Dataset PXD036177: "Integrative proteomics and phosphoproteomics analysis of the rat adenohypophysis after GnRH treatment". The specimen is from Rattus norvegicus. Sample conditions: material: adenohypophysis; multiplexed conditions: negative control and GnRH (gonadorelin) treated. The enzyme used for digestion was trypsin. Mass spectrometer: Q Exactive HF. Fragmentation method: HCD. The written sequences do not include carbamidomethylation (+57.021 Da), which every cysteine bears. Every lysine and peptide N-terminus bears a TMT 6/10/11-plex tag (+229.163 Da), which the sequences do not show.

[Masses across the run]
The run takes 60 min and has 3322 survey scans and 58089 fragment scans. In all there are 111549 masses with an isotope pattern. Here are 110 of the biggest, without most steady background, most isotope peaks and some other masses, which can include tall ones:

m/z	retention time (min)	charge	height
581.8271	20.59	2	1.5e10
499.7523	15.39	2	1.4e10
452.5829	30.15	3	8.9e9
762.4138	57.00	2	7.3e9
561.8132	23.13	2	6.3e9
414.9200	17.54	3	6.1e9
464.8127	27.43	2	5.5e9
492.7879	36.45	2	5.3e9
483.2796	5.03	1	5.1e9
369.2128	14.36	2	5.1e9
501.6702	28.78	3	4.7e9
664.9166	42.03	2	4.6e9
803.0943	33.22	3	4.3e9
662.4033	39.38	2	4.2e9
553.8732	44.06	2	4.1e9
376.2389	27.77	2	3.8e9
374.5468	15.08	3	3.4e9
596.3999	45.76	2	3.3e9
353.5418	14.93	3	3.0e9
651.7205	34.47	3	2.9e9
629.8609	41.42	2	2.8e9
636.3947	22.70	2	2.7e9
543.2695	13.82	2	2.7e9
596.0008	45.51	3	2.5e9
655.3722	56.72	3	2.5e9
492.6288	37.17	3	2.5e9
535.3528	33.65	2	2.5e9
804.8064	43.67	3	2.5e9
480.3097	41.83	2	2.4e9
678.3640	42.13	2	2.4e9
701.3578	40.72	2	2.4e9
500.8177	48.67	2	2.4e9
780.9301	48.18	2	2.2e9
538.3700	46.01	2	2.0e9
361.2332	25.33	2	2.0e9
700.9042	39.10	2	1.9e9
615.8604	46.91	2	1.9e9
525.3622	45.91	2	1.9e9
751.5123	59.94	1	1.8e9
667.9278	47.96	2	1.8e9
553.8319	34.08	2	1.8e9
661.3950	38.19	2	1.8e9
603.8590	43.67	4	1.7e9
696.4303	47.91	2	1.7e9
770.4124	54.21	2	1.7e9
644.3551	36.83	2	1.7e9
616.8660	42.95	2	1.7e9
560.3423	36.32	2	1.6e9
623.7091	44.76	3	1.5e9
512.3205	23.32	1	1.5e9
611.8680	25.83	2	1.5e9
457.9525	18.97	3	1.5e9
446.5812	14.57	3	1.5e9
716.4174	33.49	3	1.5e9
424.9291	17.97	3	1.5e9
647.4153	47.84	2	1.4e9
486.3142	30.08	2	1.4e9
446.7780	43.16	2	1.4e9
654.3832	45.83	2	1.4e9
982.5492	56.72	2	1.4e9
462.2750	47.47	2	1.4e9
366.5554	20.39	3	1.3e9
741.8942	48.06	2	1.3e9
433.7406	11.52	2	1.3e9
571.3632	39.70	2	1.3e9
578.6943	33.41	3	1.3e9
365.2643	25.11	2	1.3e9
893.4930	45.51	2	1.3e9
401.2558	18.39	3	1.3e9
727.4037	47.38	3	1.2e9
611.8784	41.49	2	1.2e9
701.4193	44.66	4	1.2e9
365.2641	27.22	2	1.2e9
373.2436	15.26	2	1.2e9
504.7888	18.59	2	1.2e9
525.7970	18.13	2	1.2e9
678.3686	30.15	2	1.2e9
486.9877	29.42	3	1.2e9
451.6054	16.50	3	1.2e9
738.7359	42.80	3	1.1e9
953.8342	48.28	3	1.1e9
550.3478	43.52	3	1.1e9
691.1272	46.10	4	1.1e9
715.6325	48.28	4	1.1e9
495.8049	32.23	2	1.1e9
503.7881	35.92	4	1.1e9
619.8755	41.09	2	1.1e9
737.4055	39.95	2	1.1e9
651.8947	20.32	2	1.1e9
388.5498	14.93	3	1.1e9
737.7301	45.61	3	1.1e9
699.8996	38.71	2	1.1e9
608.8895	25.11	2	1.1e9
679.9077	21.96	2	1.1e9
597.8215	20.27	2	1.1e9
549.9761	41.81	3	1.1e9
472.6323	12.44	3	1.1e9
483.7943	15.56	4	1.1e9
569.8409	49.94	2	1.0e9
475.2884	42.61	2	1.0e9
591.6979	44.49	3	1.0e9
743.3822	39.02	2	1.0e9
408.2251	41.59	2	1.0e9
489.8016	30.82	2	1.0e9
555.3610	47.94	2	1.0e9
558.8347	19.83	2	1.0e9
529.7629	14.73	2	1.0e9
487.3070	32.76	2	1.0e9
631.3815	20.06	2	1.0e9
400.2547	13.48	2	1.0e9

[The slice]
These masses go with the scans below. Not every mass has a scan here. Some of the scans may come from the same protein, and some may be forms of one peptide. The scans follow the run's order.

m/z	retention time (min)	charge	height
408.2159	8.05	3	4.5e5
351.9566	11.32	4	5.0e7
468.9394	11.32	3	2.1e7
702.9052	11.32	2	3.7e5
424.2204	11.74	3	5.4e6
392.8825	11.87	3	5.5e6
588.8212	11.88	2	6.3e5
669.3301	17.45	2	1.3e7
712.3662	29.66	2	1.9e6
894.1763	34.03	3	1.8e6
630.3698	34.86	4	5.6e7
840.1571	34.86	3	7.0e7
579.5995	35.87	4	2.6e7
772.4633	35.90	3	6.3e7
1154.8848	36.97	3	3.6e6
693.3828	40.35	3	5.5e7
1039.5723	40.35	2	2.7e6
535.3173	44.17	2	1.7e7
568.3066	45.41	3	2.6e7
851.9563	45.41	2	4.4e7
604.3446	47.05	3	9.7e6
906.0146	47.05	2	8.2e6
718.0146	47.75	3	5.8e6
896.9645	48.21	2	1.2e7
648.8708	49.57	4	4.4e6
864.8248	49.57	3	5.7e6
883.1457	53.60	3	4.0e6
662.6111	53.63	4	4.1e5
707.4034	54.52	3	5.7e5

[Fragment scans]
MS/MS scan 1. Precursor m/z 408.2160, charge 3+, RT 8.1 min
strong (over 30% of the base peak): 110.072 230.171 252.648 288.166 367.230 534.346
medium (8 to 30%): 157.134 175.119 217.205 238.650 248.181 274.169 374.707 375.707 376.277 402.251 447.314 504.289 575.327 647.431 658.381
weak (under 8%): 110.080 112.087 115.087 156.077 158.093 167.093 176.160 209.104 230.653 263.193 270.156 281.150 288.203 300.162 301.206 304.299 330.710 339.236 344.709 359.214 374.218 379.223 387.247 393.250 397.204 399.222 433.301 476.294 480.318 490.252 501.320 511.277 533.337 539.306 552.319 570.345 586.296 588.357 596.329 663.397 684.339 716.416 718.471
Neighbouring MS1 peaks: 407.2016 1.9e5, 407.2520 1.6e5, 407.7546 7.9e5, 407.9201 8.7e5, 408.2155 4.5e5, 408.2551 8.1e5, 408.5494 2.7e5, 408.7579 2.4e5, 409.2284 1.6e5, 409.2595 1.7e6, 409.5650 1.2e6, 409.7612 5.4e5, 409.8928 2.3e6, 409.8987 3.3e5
Interpreted peaks: Imm-H (110.072), Imm-R-NH3 (112.087), y1-NH3 (158.093), y1 (175.119), tag ion (230.171), y5++ (270.156), b1 (359.214), y4 (402.251), b2 (490.252), y5 (539.306), y6 (596.329), b4 (684.339)
Interpretation: EMHGHGIGR
Chance of being right: 0.98
Protein: Failed axon connections homolog (Faxc, D3ZAT9)
Probably mixed in: HHAISAK/3 at m/z 407.92, with y1 (376.277), y2 (447.314), b2 (504.289), y3 (534.346), b3 (575.327), y4 (647.431), y5 (718.471)

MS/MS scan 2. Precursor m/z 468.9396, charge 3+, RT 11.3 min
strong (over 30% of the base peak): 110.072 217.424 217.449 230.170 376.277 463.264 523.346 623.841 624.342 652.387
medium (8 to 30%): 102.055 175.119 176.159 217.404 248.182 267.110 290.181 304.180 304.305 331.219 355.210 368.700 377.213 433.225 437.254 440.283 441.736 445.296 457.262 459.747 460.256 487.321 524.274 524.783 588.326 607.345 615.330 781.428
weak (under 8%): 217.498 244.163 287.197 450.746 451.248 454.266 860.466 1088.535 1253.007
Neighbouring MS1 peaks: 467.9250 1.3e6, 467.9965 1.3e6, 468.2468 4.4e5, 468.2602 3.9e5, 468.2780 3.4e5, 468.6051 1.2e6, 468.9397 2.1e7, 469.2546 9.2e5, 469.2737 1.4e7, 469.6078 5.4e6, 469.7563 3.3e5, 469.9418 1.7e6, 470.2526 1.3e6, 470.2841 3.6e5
Interpreted peaks: Imm-E (102.055), Imm-H (110.072), tag ion (230.170), b2++ (244.163), b3-NH3++ (304.180), b1 (331.219), b4-NH3++ (368.700), y1 (376.277), b4++ (377.213), b5-NH3++ (433.225), b5++ (441.736), y5-H2O++ (450.746), y5++ (459.747), precursor-NH3+++ (463.264), b2 (487.321), y2 (523.346), b3-NH3 (607.345), y3 (652.387), y4 (781.428)
Interpretation: TRHEEFK
Chance of being right: 0.99
Protein: Nucleobindin-2 (Nucb2, Q9JI85)

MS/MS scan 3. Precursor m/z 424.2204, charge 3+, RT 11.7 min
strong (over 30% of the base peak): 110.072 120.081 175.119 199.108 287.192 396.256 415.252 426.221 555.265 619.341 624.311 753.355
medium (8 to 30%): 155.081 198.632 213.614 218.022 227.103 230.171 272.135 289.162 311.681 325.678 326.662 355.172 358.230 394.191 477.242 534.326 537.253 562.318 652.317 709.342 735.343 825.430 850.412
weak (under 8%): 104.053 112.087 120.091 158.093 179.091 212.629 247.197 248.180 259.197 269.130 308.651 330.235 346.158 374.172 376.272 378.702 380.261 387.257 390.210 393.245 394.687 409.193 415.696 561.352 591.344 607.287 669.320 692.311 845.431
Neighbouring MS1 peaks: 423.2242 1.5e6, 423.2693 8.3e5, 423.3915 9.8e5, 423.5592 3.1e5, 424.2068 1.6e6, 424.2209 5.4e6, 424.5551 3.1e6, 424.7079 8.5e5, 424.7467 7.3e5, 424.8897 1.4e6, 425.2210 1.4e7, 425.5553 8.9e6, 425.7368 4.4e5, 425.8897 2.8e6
Interpreted peaks: Imm-H (110.072), Imm-R-NH3 (112.087), Imm-F (120.081), internal-GP (155.081), y1-NH3 (158.093), y1 (175.119), internal-PE-CO (199.108), y3++ (213.614), internal-PE (227.103), tag ion (230.171), a1 (259.197), y4-H2O++ (269.130), y2-NH3 (272.135), b1 (287.192), y2 (289.162), y5++ (326.662), a2 (330.235), y6++ (355.172), b2 (358.230), a3 (387.257), y3-NH3 (409.193), b3 (415.252), y3 (426.221), a4 (534.326), y4-H2O (537.253), y4 (555.265), b4 (562.318), a5 (591.344), b5 (619.341), y5 (652.317), y6-NH3 (692.311), y6 (709.342), b7 (845.431)
Interpretation: GAGFGPEHNR
Chance of being right: 0.99
Protein: OCIA domain-containing protein 1 (Ociad2, A0ABK0L9E1)

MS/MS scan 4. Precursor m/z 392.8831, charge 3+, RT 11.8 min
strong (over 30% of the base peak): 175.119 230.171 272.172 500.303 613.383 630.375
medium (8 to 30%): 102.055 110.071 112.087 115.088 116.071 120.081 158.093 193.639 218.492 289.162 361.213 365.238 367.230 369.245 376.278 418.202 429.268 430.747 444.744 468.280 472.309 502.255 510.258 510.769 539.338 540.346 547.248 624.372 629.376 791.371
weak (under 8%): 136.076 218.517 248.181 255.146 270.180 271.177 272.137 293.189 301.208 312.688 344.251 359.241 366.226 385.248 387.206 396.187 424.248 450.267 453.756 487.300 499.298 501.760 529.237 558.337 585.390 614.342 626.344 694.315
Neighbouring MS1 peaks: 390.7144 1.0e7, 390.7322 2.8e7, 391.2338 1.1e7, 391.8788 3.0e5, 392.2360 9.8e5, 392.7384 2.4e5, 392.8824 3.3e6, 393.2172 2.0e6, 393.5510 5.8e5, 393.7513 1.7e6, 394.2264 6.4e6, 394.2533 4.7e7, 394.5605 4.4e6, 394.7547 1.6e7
Interpreted peaks: Imm-E (102.055), Imm-R-NH3 (112.087), Imm-F (120.081), y1-NH3 (158.093), y1 (175.119), b1++ (193.639), tag ion (230.171), y2-NH3 (272.137), y2 (289.162), precursor-NH3+++ (387.206), y6++ (396.187), y3 (418.202), b5++ (444.744), b6++ (501.760), y4-H2O (529.237), y4 (547.248), y5 (694.315), y6 (791.371)
Interpretation: RPFEENR
Chance of being right: 0.99
Protein: Heterogeneous nuclear ribonucleoprotein U-like 1 (Hnrnpul1, D4A962)

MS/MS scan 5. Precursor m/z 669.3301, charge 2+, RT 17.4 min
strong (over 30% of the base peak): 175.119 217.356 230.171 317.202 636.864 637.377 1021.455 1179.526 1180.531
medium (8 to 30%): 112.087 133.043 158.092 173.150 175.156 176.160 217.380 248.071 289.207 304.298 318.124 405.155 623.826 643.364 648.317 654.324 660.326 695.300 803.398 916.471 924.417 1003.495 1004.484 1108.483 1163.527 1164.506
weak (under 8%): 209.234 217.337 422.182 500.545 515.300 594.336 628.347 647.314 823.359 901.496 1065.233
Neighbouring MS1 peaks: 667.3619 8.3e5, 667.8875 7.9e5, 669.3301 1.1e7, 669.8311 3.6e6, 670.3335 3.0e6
Interpreted peaks: Imm-R-NH3 (112.087), Imm-C(cam) (133.043), y1-NH3 (158.092), y1 (175.119), tag ion (230.171), internal-SC (248.071), a1 (289.207), b1 (317.202), y2-NH3 (318.124), y3-NH3 (405.155), y3 (422.182), b3 (515.300), b4 (643.364), precursor-H2O++ (660.326), y5 (695.300), b5 (803.398), y6 (823.359), b6 (916.471), y7 (924.417), b7 (1003.495), y8 (1021.455), b8 (1163.527)
Interpretation: SPTQCLSCR
Chance of being right: 0.99
Protein: Proprotein convertase subtilisin/kexin type 6 (Pcsk6, Q63415)

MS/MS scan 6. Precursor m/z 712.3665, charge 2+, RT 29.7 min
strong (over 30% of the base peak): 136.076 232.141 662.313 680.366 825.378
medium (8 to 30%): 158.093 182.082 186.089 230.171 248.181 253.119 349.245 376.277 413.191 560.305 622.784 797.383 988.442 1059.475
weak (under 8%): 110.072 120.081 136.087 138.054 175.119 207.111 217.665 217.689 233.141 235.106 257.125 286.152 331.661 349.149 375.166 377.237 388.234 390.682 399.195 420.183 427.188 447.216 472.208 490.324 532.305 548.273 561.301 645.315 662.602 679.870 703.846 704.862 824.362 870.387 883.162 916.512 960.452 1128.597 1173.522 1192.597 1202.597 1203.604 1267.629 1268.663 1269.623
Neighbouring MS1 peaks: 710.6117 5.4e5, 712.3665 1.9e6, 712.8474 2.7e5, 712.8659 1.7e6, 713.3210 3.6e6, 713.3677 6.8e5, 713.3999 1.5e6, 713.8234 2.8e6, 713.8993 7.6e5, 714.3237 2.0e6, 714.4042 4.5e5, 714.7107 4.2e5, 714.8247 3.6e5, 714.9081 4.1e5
Interpreted peaks: Imm-F (120.081), y1-NH3 (158.093), y1 (175.119), tag ion (230.171), y2 (232.141), a1 (349.245), b1 (377.237), b2 (490.324), precursor-CH4SO++ (680.366), precursor-NH3++ (703.846), b7-CH4SO (916.512), b9-CH4SO (1128.597), b9 (1192.597)
Interpretation: FLM(ox)GTNAPDGR
Chance of being right: 0.90
Protein: Inactive C-alpha-formylglycine-generating enzyme 2 (Sumf2, A6J0P7)

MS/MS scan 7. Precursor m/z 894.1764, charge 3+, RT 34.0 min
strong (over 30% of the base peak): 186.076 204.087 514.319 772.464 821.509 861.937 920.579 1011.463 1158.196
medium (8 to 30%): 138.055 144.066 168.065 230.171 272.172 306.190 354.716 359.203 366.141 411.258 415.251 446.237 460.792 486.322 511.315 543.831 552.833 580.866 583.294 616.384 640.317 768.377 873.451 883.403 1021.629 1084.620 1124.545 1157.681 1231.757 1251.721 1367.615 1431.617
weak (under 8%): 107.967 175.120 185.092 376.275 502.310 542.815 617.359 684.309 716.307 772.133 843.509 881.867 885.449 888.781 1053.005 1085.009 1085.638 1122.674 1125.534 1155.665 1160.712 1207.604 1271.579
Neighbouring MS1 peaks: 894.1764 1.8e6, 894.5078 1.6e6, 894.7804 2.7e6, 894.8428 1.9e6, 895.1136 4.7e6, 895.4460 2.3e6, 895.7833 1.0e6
Interpreted peaks: -
Interpretation: none found

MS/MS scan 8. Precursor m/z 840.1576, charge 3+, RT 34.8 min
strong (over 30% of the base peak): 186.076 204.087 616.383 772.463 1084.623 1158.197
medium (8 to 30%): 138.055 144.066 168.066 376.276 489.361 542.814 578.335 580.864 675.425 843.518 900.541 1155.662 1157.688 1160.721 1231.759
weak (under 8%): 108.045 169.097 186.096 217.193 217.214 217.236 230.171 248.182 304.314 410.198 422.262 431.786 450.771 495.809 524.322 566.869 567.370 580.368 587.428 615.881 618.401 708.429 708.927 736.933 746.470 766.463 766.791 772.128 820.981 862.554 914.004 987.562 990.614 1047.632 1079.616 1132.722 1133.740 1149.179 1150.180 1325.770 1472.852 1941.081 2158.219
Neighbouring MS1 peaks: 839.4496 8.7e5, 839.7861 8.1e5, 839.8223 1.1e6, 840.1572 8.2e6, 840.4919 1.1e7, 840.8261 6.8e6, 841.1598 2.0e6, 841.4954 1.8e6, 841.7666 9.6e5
Interpreted peaks: oxonium HexNAc fragment (138.055), oxonium HexNAc fragment (144.066), oxonium HexNAc-2H2O (168.066), internal-AP (169.097), oxonium HexNAc-H2O (186.076), oxonium HexNAc (204.087), tag ion (230.171), y1 (376.276), y6++ (422.262), b3++ (431.786), y7++ (450.771), y2 (489.361), b4++ (495.809), b5++ (524.322), y9++ (542.814), y10++ (578.335), b6++ (580.864), b1 (587.428), b7++ (616.383), y3 (618.401), y4 (675.425), b9++ (708.429), b9++ isotope (708.927), b10++ (736.933), y5 (746.470), Y0+++ (772.463), b12++ (820.981), y6 (843.518), b3 (862.554), y7 (900.541), b14++ (914.004), y8 (987.562), b4 (990.614), b5 (1047.632), y9 (1084.623), a6 (1132.722), y10 (1155.662), Y0++ (1158.197), b6 (1160.721), b7 (1231.759), y12 (1325.770), b10 (1472.852)
Interpretation: KFQQGIAPS(O-HexNAc1)GPAGELK
Chance of being right: 0.90
Protein: Nucleobindin-2 (Nucb2, Q9JI85)

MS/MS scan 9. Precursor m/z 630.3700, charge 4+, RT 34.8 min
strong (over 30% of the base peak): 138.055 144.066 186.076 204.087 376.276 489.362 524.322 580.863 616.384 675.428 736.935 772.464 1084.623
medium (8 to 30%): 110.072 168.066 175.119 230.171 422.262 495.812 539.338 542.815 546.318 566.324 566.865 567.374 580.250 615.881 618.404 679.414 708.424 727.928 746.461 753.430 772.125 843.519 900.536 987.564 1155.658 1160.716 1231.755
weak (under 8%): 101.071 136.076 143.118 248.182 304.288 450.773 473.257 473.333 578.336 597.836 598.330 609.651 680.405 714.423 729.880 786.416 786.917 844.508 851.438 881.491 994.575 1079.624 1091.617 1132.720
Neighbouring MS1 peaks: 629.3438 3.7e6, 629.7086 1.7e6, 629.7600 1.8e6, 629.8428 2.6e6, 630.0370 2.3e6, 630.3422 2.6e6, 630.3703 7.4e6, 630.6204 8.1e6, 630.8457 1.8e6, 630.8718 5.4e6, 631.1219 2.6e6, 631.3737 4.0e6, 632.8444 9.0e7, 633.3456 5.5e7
Interpreted peaks: Imm-Q (101.071), oxonium HexNAc fragment (138.055), oxonium HexNAc fragment (144.066), oxonium HexNAc-2H2O (168.066), oxonium HexNAc-H2O (186.076), oxonium HexNAc (204.087), tag ion (230.171), y1 (376.276), y6++ (422.262), y7++ (450.773), y2 (489.362), b4++ (495.812), b5++ (524.322), y9++ (542.815), y10++ (578.336), b6++ (580.863), b7++ (616.384), y3 (618.404), y4 (675.428), b9++ (708.424), b10-H2O++ (727.928), b10++ (736.935), y5 (746.461), Y0+++ (772.464), y6 (843.519), y7 (900.536), y8 (987.564), y9 (1084.623), a6 (1132.720), y10 (1155.658), b6 (1160.716), b7 (1231.755)
Interpretation: KFQQGIAPS(O-HexNAc1)GPAGELK
Chance of being right: 0.90
Protein: Nucleobindin-2 (Nucb2, Q9JI85)

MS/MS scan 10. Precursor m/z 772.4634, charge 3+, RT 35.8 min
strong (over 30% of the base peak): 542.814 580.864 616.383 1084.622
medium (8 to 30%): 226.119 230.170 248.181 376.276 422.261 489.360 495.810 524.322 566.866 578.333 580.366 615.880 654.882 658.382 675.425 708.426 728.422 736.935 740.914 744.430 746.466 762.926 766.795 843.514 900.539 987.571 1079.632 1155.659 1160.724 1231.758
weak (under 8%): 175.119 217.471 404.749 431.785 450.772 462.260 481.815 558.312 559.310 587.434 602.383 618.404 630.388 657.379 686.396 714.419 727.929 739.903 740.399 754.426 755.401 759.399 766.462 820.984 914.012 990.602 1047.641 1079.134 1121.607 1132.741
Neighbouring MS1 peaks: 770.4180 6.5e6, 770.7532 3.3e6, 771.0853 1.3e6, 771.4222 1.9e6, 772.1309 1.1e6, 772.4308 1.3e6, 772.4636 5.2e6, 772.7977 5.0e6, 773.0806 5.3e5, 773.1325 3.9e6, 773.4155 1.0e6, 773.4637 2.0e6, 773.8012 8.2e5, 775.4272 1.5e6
Interpreted peaks: internal-GPA (226.119), tag ion (230.170), y1 (376.276), y6++ (422.261), b3++ (431.785), y7++ (450.772), y2 (489.360), b4++ (495.810), b5++ (524.322), y9++ (542.814), y10++ (578.333), b6++ (580.864), b1 (587.434), b7++ (616.383), y3 (618.404), y4 (675.425), b9++ (708.426), b10-H2O++ (727.929), b10-NH3++ (728.422), b10++ (736.935), y5 (746.466), precursor-H2O+++ (766.462), precursor-NH3+++ (766.795), b12++ (820.984), y6 (843.514), y7 (900.539), b14++ (914.012), y8 (987.571), b5 (1047.641), y9 (1084.622), y10 (1155.659), b6 (1160.724), b7 (1231.758)
Interpretation: KFQQGIAPSGPAGELK
Chance of being right: 0.99
Protein: Nucleobindin-2 (Nucb2, Q9JI85)

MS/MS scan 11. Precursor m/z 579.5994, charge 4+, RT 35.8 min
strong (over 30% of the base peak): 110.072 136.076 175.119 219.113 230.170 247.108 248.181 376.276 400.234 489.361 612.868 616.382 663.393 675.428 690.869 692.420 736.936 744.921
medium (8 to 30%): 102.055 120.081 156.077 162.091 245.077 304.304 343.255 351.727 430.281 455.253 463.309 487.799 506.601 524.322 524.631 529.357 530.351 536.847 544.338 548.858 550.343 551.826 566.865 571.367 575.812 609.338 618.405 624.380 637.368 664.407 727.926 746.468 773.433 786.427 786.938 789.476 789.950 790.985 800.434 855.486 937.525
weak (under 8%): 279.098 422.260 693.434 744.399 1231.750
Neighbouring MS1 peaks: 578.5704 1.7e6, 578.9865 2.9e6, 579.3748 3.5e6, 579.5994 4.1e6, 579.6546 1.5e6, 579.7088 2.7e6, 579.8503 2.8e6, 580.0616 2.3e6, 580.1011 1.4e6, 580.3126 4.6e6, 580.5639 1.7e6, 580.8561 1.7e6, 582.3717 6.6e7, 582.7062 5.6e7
Same neutral mass as scan 10, in a different charge state and at about the same time. Recurring here: that scan's b7++, b10++, y1, y2, y3, y4, y5 and y6++.
Interpreted peaks: Imm-E (102.055), Imm-F (120.081), tag ion (230.170), y1 (376.276), y6++ (422.260), y2 (489.361), b5++ (524.322), b7++ (616.382), y3 (618.405), y12++ (663.393), y4 (675.428), b10-H2O++ (727.926), b10++ (736.936), y5 (746.468), b7 (1231.750)
Interpretation: KFQQGIAPSGPAGELK
Chance of being right: 0.99
Protein: Nucleobindin-2 (Nucb2, Q9JI85)

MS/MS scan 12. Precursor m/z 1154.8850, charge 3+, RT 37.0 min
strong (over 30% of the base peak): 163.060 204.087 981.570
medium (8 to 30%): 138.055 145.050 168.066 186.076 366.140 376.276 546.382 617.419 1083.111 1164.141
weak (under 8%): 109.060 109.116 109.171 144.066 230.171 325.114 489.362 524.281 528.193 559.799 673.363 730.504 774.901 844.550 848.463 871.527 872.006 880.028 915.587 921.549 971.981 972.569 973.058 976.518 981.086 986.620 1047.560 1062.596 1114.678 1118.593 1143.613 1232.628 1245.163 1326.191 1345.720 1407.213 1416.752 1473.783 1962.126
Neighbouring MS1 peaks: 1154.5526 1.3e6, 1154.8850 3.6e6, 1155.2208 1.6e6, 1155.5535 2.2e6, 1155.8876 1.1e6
Interpreted peaks: oxonium HexNAc fragment (138.055), oxonium HexNAc fragment (144.066), oxonium HexNAc-2H2O (168.066), oxonium HexNAc-H2O (186.076), oxonium HexNAc (204.087), tag ion (230.171), oxonium HexHexNAc (366.140), y1 (376.276), y2 (489.362), oxonium Hex2HexNAc (528.193), y3 (546.382), y4 (617.419), y5 (730.504), y6 (844.550), Y0++ (880.028), y7 (915.587), Y1++ (981.570), y8 (986.620), Y2++ (1083.111), y9 (1114.678), Y3++ (1164.141), Y4++ (1245.163), Y5++ (1326.191), Y1 (1962.126)
Interpretation: N(HexNAc2Hex8)STIQAANLAGLK via the M+1 peak
Chance of being right: 0.90
Protein: Heat shock 70 kDa protein 13 (Hspa13, O35162)

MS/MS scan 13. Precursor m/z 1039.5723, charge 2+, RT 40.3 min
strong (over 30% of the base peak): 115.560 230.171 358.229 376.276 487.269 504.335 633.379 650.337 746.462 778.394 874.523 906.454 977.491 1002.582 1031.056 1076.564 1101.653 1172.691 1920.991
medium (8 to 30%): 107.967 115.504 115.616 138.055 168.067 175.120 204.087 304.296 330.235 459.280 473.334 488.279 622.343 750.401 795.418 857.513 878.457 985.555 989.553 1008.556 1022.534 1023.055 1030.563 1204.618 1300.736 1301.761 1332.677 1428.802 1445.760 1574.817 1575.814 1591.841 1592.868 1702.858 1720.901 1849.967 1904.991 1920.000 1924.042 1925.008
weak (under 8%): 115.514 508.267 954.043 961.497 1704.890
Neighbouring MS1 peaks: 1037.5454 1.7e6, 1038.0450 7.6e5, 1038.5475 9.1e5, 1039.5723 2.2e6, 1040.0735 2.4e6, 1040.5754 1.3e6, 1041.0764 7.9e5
Interpreted peaks: tag ion (230.171), a1 (330.235), b1 (358.229), y1 (376.276), a2 (459.280), b2 (487.269), y2 (504.335), a3 (622.343), y3 (633.379), b3 (650.337), y4 (746.462), a4 (750.401), b4 (778.394), y5 (874.523), a5 (878.457), b5 (906.454), b6 (977.491), y6-NH3 (985.555), y6 (1002.582), precursor-H2O++ (1030.563), precursor-NH3++ (1031.056), b7 (1076.564), y7 (1101.653), y8 (1172.691), b8 (1204.618), y9 (1300.736), b9 (1332.677), y10 (1428.802), b10 (1445.760), b11 (1574.817), b11 isotope (1575.814), b12 (1702.858), y12 (1720.901)
Interpretation: QEYQQAVQQLEQK
Chance of being right: 0.99
Protein: Nucleobindin-2 (Nucb2, Q9JI85)

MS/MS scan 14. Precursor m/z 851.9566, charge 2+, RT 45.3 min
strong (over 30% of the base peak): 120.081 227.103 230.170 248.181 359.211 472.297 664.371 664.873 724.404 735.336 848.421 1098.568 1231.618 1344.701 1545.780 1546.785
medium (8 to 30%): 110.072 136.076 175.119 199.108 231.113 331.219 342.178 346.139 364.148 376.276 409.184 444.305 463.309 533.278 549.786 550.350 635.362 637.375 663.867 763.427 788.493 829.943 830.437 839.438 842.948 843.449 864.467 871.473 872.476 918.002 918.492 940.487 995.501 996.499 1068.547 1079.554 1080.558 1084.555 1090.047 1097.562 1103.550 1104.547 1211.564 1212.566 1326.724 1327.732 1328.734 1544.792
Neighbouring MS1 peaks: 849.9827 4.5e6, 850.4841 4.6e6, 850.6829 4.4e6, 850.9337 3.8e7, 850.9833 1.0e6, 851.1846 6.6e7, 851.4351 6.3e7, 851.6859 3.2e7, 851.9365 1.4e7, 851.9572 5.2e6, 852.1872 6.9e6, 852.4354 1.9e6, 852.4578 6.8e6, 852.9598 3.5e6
Interpreted peaks: Imm-F (120.081), Imm-Y (136.076), y1 (175.119), tag ion (230.170), a1 (331.219), y3-NH3 (342.178), b1 (359.211), a2 (444.305), b2 (472.297), b3 (635.362), b4 (763.427), y7 (839.438), precursor-H2O++ (842.948), precursor-NH3++ (843.449), b5 (864.467), y8 (940.487), y9 (1068.547), b7 (1084.555), b8 (1231.618), b9 (1344.701)
Interpretation: EIYQTYGFLPSR
Chance of being right: 0.99
Protein: Heat shock 70 kDa protein 13 (Hspa13, O35162)

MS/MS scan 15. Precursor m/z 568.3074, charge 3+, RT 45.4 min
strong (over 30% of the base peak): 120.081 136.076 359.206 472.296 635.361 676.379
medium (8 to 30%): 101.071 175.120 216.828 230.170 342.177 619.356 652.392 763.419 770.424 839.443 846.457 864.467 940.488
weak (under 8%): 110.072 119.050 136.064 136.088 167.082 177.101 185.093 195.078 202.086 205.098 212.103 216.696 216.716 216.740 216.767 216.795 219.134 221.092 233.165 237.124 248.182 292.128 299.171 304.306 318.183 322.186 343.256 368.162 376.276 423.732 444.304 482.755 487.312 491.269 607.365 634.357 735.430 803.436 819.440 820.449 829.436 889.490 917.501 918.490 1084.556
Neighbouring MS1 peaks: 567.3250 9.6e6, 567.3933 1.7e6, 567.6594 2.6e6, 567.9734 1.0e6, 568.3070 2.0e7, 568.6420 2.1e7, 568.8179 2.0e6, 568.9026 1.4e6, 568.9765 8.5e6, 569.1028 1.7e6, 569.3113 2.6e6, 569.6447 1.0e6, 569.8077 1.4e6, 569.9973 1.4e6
Same neutral mass as scan 14, in a different charge state and at about the same time. Recurring here: that scan's b2, b3, b4, b5, b7, y1, y7 and y8.
Interpreted peaks: Imm-Q (101.071), Imm-F (120.081), Imm-Y (136.076), internal-PS-H2O (167.082), y1 (175.120), internal-GF-CO (177.101), internal-PS (185.093), internal-GF (205.098), internal-YG (221.092), tag ion (230.170), internal-YQ (292.128), internal-GFL (318.183), y3-NH3 (342.177), internal-YGF (368.162), a2 (444.304), b2 (472.296), a3 (607.365), y5 (619.356), b3 (635.361), y6 (676.379), b4 (763.419), y7 (839.443), b5-H2O (846.457), b5 (864.467), y8 (940.488), b7 (1084.556)
Interpretation: EIYQTYGFLPSR
Chance of being right: 0.98
Protein: Heat shock 70 kDa protein 13 (Hspa13, O35162)

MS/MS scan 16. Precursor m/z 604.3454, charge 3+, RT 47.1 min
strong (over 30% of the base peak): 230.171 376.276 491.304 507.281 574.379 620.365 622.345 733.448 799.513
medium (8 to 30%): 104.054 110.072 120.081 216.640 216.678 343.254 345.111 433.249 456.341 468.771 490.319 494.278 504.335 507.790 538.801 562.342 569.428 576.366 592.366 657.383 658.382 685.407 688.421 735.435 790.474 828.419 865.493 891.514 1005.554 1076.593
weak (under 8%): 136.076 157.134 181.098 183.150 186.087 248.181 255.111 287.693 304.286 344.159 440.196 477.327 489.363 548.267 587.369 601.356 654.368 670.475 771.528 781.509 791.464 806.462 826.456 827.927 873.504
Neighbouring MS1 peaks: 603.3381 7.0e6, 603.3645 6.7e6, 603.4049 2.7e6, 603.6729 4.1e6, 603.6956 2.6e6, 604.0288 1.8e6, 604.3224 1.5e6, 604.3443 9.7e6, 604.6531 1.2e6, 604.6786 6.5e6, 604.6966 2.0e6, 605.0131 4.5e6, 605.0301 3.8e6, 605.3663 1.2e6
Interpreted peaks: Imm-M (104.054), Imm-Y (136.076), internal-NA (186.087), tag ion (230.171), internal-GTNA (344.159), y1 (376.276), y2 (491.304), b2 (507.281), a3 (592.366), b3 (620.365), y3 (622.345), b4 (733.448), y4 (735.435), b5 (790.474), y5 (806.462), b6-H2O (873.504), b6 (891.514), b7 (1005.554), b8 (1076.593)
Interpretation: YNILGTNAIMDK
Chance of being right: 0.99
Protein: Heterogeneous nuclear ribonucleoprotein U-like 1 (Hnrnpul1, D4A962)

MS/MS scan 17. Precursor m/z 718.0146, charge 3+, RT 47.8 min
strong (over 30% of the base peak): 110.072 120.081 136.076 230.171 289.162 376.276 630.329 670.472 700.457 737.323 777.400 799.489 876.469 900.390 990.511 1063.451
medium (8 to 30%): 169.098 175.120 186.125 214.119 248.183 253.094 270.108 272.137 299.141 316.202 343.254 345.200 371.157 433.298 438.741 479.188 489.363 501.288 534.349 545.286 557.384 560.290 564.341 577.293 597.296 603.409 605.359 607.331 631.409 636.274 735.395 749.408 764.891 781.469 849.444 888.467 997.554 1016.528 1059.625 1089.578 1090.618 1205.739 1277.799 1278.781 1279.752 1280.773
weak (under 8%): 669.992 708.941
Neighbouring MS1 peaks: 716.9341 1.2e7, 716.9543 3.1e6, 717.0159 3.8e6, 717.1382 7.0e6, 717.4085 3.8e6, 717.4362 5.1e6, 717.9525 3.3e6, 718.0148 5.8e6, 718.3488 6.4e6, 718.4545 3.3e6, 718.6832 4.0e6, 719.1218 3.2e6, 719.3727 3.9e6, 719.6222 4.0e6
Interpreted peaks: Imm-F (120.081), Imm-Y (136.076), y1 (175.120), internal-VN-CO (186.125), internal-VN (214.119), tag ion (230.171), y2-NH3 (272.137), y2 (289.162), b3 (501.288), b4 (630.329), y5 (636.274), y6 (737.323), a5 (749.408), b5 (777.400), b6 (876.469), y7 (900.390), b7 (990.511), y8 (1063.451), b8 (1089.578)
Interpretation: AAEEFVNVYYTTMDNR
Chance of being right: 0.99
Protein: NTF2-related export protein (Nxt1, B2RZ65)

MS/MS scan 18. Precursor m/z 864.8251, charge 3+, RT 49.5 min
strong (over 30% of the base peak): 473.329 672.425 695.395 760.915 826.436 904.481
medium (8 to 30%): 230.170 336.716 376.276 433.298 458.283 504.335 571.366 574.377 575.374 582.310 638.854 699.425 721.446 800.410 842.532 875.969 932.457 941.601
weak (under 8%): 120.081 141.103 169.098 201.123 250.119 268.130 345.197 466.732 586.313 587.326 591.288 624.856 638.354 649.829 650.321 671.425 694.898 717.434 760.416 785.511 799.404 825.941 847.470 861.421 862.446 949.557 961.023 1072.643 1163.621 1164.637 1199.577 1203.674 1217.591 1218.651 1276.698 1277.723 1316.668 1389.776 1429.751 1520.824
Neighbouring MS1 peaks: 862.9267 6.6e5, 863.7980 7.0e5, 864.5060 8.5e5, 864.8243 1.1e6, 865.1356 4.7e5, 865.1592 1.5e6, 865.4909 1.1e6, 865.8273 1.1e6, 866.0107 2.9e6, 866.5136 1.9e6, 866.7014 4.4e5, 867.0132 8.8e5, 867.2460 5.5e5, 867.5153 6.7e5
Interpreted peaks: internal-PA-CO (141.103), internal-PA (169.098), tag ion (230.170), y5++ (336.716), y1 (376.276), y2 (433.298), y3 (504.335), y4 (575.374), b6++ (582.310), b7++ (638.854), y5 (672.425), b8++ (695.395), b9++ (760.915), y6 (785.511), b10++ (826.436), y7 (842.532), b11++ (875.969), b12++ (904.481), y8 (941.601), b13++ (961.023), y9 (1072.643), b6 (1163.621), y10 (1203.674), b7 (1276.698), b8 (1389.776), b9 (1520.824)
Interpretation: SKAECEILMMVGLPAAGK
Chance of being right: 0.99
Protein: Heterogeneous nuclear ribonucleoprotein U-like 1 (Hnrnpul1, D4A962)

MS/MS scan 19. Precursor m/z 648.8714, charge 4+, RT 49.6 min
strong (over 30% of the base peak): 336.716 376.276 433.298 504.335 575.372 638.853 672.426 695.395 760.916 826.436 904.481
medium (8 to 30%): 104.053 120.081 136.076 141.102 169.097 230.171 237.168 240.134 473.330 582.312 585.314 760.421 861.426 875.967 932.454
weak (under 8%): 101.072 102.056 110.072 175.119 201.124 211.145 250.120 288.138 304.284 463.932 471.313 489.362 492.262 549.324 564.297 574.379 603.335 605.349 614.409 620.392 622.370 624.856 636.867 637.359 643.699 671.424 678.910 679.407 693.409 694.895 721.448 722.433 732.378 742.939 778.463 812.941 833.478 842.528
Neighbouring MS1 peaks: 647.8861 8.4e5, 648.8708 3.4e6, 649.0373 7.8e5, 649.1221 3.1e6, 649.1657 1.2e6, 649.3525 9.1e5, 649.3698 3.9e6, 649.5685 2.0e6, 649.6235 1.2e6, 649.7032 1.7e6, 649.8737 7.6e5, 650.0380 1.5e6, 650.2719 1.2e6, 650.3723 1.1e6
Same neutral mass as scan 18, at another charge and at about the same time. Shared peaks include that scan's b12++, y1, y2, y3, y4, y5, y5++ and y7.
Interpreted peaks: Imm-E (102.056), Imm-M (104.053), internal-PA-CO (141.102), internal-PA (169.097), internal-LP (211.145), tag ion (230.171), internal-PAA (240.134), internal-MVG (288.138), y5++ (336.716), y1 (376.276), y2 (433.298), y3 (504.335), y4 (575.372), b6++ (582.312), b7++ (638.853), y5 (672.426), b8++ (695.395), b9++ (760.916), b10++ (826.436), y7 (842.528), b11++ (875.967), b12++ (904.481)
Interpretation: SKAECEILMMVGLPAAGK
Chance of being right: 0.99
Protein: Heterogeneous nuclear ribonucleoprotein U-like 1 (Hnrnpul1, D4A962)

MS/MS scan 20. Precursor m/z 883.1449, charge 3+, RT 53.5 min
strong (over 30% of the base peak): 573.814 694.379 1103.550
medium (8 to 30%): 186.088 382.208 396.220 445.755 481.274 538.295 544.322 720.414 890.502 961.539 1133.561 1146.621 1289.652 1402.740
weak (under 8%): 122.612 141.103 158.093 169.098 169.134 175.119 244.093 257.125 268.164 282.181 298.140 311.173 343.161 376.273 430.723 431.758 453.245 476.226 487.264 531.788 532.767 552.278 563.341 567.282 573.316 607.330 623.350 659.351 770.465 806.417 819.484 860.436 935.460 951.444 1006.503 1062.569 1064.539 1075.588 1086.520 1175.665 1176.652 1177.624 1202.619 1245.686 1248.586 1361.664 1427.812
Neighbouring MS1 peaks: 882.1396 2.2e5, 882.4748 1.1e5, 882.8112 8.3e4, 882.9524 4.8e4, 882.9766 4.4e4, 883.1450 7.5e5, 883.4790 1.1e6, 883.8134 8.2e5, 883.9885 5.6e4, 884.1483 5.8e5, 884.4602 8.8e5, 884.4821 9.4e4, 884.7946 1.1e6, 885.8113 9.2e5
Interpreted peaks: internal-PA-CO (141.103), y1-NH3 (158.093), internal-PA (169.098), y1 (175.119), internal-AN (186.088), internal-QQ (257.125), internal-PVA (268.164), internal-PAE (298.140), internal-PVAN (382.208), internal-PVANA (453.245), y4 (544.322), y9++ (552.278), b3 (563.341), y5 (659.351), b4 (694.379), y6 (806.417), b6 (890.502), y7 (935.460), b7 (961.539), y8 (1006.503), b8 (1075.588), y9-NH3 (1086.520), y9 (1103.550), b9 (1146.621), y10 (1202.619), b10 (1245.686), y11 (1289.652), y12 (1402.740)
Interpretation: YLGMPVANAVISVPAEFDLQQR
Chance of being right: 0.99
Protein: Heat shock 70 kDa protein 13 (Hspa13, O35162)

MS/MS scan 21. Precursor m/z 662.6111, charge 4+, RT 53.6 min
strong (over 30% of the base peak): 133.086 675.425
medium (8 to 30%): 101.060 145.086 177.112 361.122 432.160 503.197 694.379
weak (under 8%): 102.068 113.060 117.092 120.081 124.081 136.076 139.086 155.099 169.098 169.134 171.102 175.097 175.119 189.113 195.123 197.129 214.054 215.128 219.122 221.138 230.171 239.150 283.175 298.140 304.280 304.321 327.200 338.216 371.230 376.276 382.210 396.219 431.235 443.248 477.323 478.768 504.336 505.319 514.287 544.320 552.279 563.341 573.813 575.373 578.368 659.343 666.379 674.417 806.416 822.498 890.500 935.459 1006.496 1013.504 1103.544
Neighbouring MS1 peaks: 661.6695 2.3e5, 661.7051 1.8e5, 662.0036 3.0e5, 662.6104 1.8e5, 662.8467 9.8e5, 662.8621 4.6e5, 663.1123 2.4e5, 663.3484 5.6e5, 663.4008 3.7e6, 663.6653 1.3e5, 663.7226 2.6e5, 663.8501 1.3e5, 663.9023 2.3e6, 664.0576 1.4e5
The same neutral mass as scan 20, in a different charge state and at about the same time. Recurring here: that scan's y1, y4, y5, y6, y7, y8, y9 and y9++.
Interpreted peaks: Imm-F (120.081), Imm-Y (136.076), y1 (175.119), tag ion (230.171), y3 (431.235), y4 (544.320), y9++ (552.279), b3 (563.341), y5 (659.343), a4 (666.379), b4 (694.379), y6 (806.416), b6 (890.500), y7 (935.459), y8 (1006.496), y9 (1103.544)
Interpretation: YLGMPVANAVISVPAEFDLQQR
Chance of being right: 0.90
Protein: Heat shock 70 kDa protein 13 (Hspa13, O35162)

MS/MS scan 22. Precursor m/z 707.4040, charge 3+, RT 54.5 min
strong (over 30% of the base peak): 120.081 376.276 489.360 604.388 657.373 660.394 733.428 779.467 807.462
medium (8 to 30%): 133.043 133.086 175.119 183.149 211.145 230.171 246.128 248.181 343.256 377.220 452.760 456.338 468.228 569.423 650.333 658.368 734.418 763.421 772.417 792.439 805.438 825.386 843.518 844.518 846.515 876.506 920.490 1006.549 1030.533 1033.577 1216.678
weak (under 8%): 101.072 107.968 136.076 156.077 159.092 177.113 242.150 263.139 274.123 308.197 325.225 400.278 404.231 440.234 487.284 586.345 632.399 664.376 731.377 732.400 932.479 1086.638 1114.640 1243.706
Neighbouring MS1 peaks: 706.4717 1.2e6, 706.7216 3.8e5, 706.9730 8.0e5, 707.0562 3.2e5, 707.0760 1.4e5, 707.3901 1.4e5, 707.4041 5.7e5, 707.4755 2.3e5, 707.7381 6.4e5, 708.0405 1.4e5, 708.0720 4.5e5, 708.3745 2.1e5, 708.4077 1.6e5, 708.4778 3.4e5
Interpreted peaks: Imm-F (120.081), Imm-C(cam) (133.043), Imm-Y (136.076), internal-PL-CO (183.149), internal-PL (211.145), tag ion (230.171), internal-LC-CO (246.128), internal-LC (274.123), internal-PPL (308.197), b1 (343.256), y1 (376.276), b2 (400.278), internal-PPLC (468.228), y2 (489.360), y3 (604.388), a4 (632.399), y9++ (657.373), b4 (660.394), y4 (733.428), a5 (779.467), b5 (807.462), y5 (846.515), y6 (1006.549), b8 (1114.640), y8 (1216.678)
Interpretation: IGPYFPPLCLEDLK
Chance of being right: 0.99
Protein: Lipase maturation factor (rCG_34458, A6HD36)

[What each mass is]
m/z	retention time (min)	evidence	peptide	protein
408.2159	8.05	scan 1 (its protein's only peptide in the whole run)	EMHGHGIGR	Faxc (rests on one peptide)
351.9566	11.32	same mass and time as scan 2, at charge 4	TRHEEFK	Nucb2
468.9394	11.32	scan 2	TRHEEFK	Nucb2
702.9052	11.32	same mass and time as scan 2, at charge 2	TRHEEFK	Nucb2
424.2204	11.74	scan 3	GAGFGPEHNR	Ociad2
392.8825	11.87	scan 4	RPFEENR	Hnrnpul1
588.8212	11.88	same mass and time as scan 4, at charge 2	RPFEENR	Hnrnpul1
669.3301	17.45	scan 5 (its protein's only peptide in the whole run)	SPTQCLSCR	Pcsk6 (rests on one peptide)
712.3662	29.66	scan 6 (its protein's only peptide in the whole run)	FLM(ox)GTNAPDGR	Sumf2 (rests on one peptide)
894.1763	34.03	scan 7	unlabelled	-
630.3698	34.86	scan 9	KFQQGIAPS(O-HexNAc1)GPAGELK	Nucb2
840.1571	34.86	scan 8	KFQQGIAPS(O-HexNAc1)GPAGELK	Nucb2
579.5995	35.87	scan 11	KFQQGIAPSGPAGELK	Nucb2
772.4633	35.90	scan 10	KFQQGIAPSGPAGELK	Nucb2
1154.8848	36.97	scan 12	N(HexNAc2Hex8)STIQAANLAGLK via the M+1 peak	Hspa13
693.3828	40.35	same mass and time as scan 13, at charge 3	QEYQQAVQQLEQK	Nucb2
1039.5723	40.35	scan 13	QEYQQAVQQLEQK	Nucb2
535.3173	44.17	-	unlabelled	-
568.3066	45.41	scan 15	EIYQTYGFLPSR	Hspa13
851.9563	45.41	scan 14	EIYQTYGFLPSR	Hspa13
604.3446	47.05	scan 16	YNILGTNAIMDK	Hnrnpul1
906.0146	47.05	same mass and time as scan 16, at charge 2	YNILGTNAIMDK	Hnrnpul1
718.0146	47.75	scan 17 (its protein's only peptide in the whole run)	AAEEFVNVYYTTMDNR	Nxt1 (rests on one peptide)
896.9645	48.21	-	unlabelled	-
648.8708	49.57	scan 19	SKAECEILMMVGLPAAGK	Hnrnpul1
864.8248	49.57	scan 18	SKAECEILMMVGLPAAGK	Hnrnpul1
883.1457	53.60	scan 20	YLGMPVANAVISVPAEFDLQQR	Hspa13
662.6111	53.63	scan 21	YLGMPVANAVISVPAEFDLQQR	Hspa13
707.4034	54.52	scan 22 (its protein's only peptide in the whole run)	IGPYFPPLCLEDLK	Lipase maturation factor (A6HD36) (rests on one peptide)

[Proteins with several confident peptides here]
- Scans 2, 8, 9, 10, 11 and 13: 3 peptides of Nucleobindin-2 (Nucb2, Q9JI85). These scans cover residues 172-178 and 387-415 of its 420 residues.
- Scans 4, 16, 18 and 19: 3 peptides of Heterogeneous nuclear ribonucleoprotein U-like 1 (Hnrnpul1, D4A962). These scans cover residues 175-181, 419-436 and 452-463 of its 860 residues.
- Scans 12, 14, 15, 20 and 21: 3 peptides of Heat shock 70 kDa protein 13 (Hspa13, O35162). These scans cover residues 162-196 and 270-281 of its 471 residues.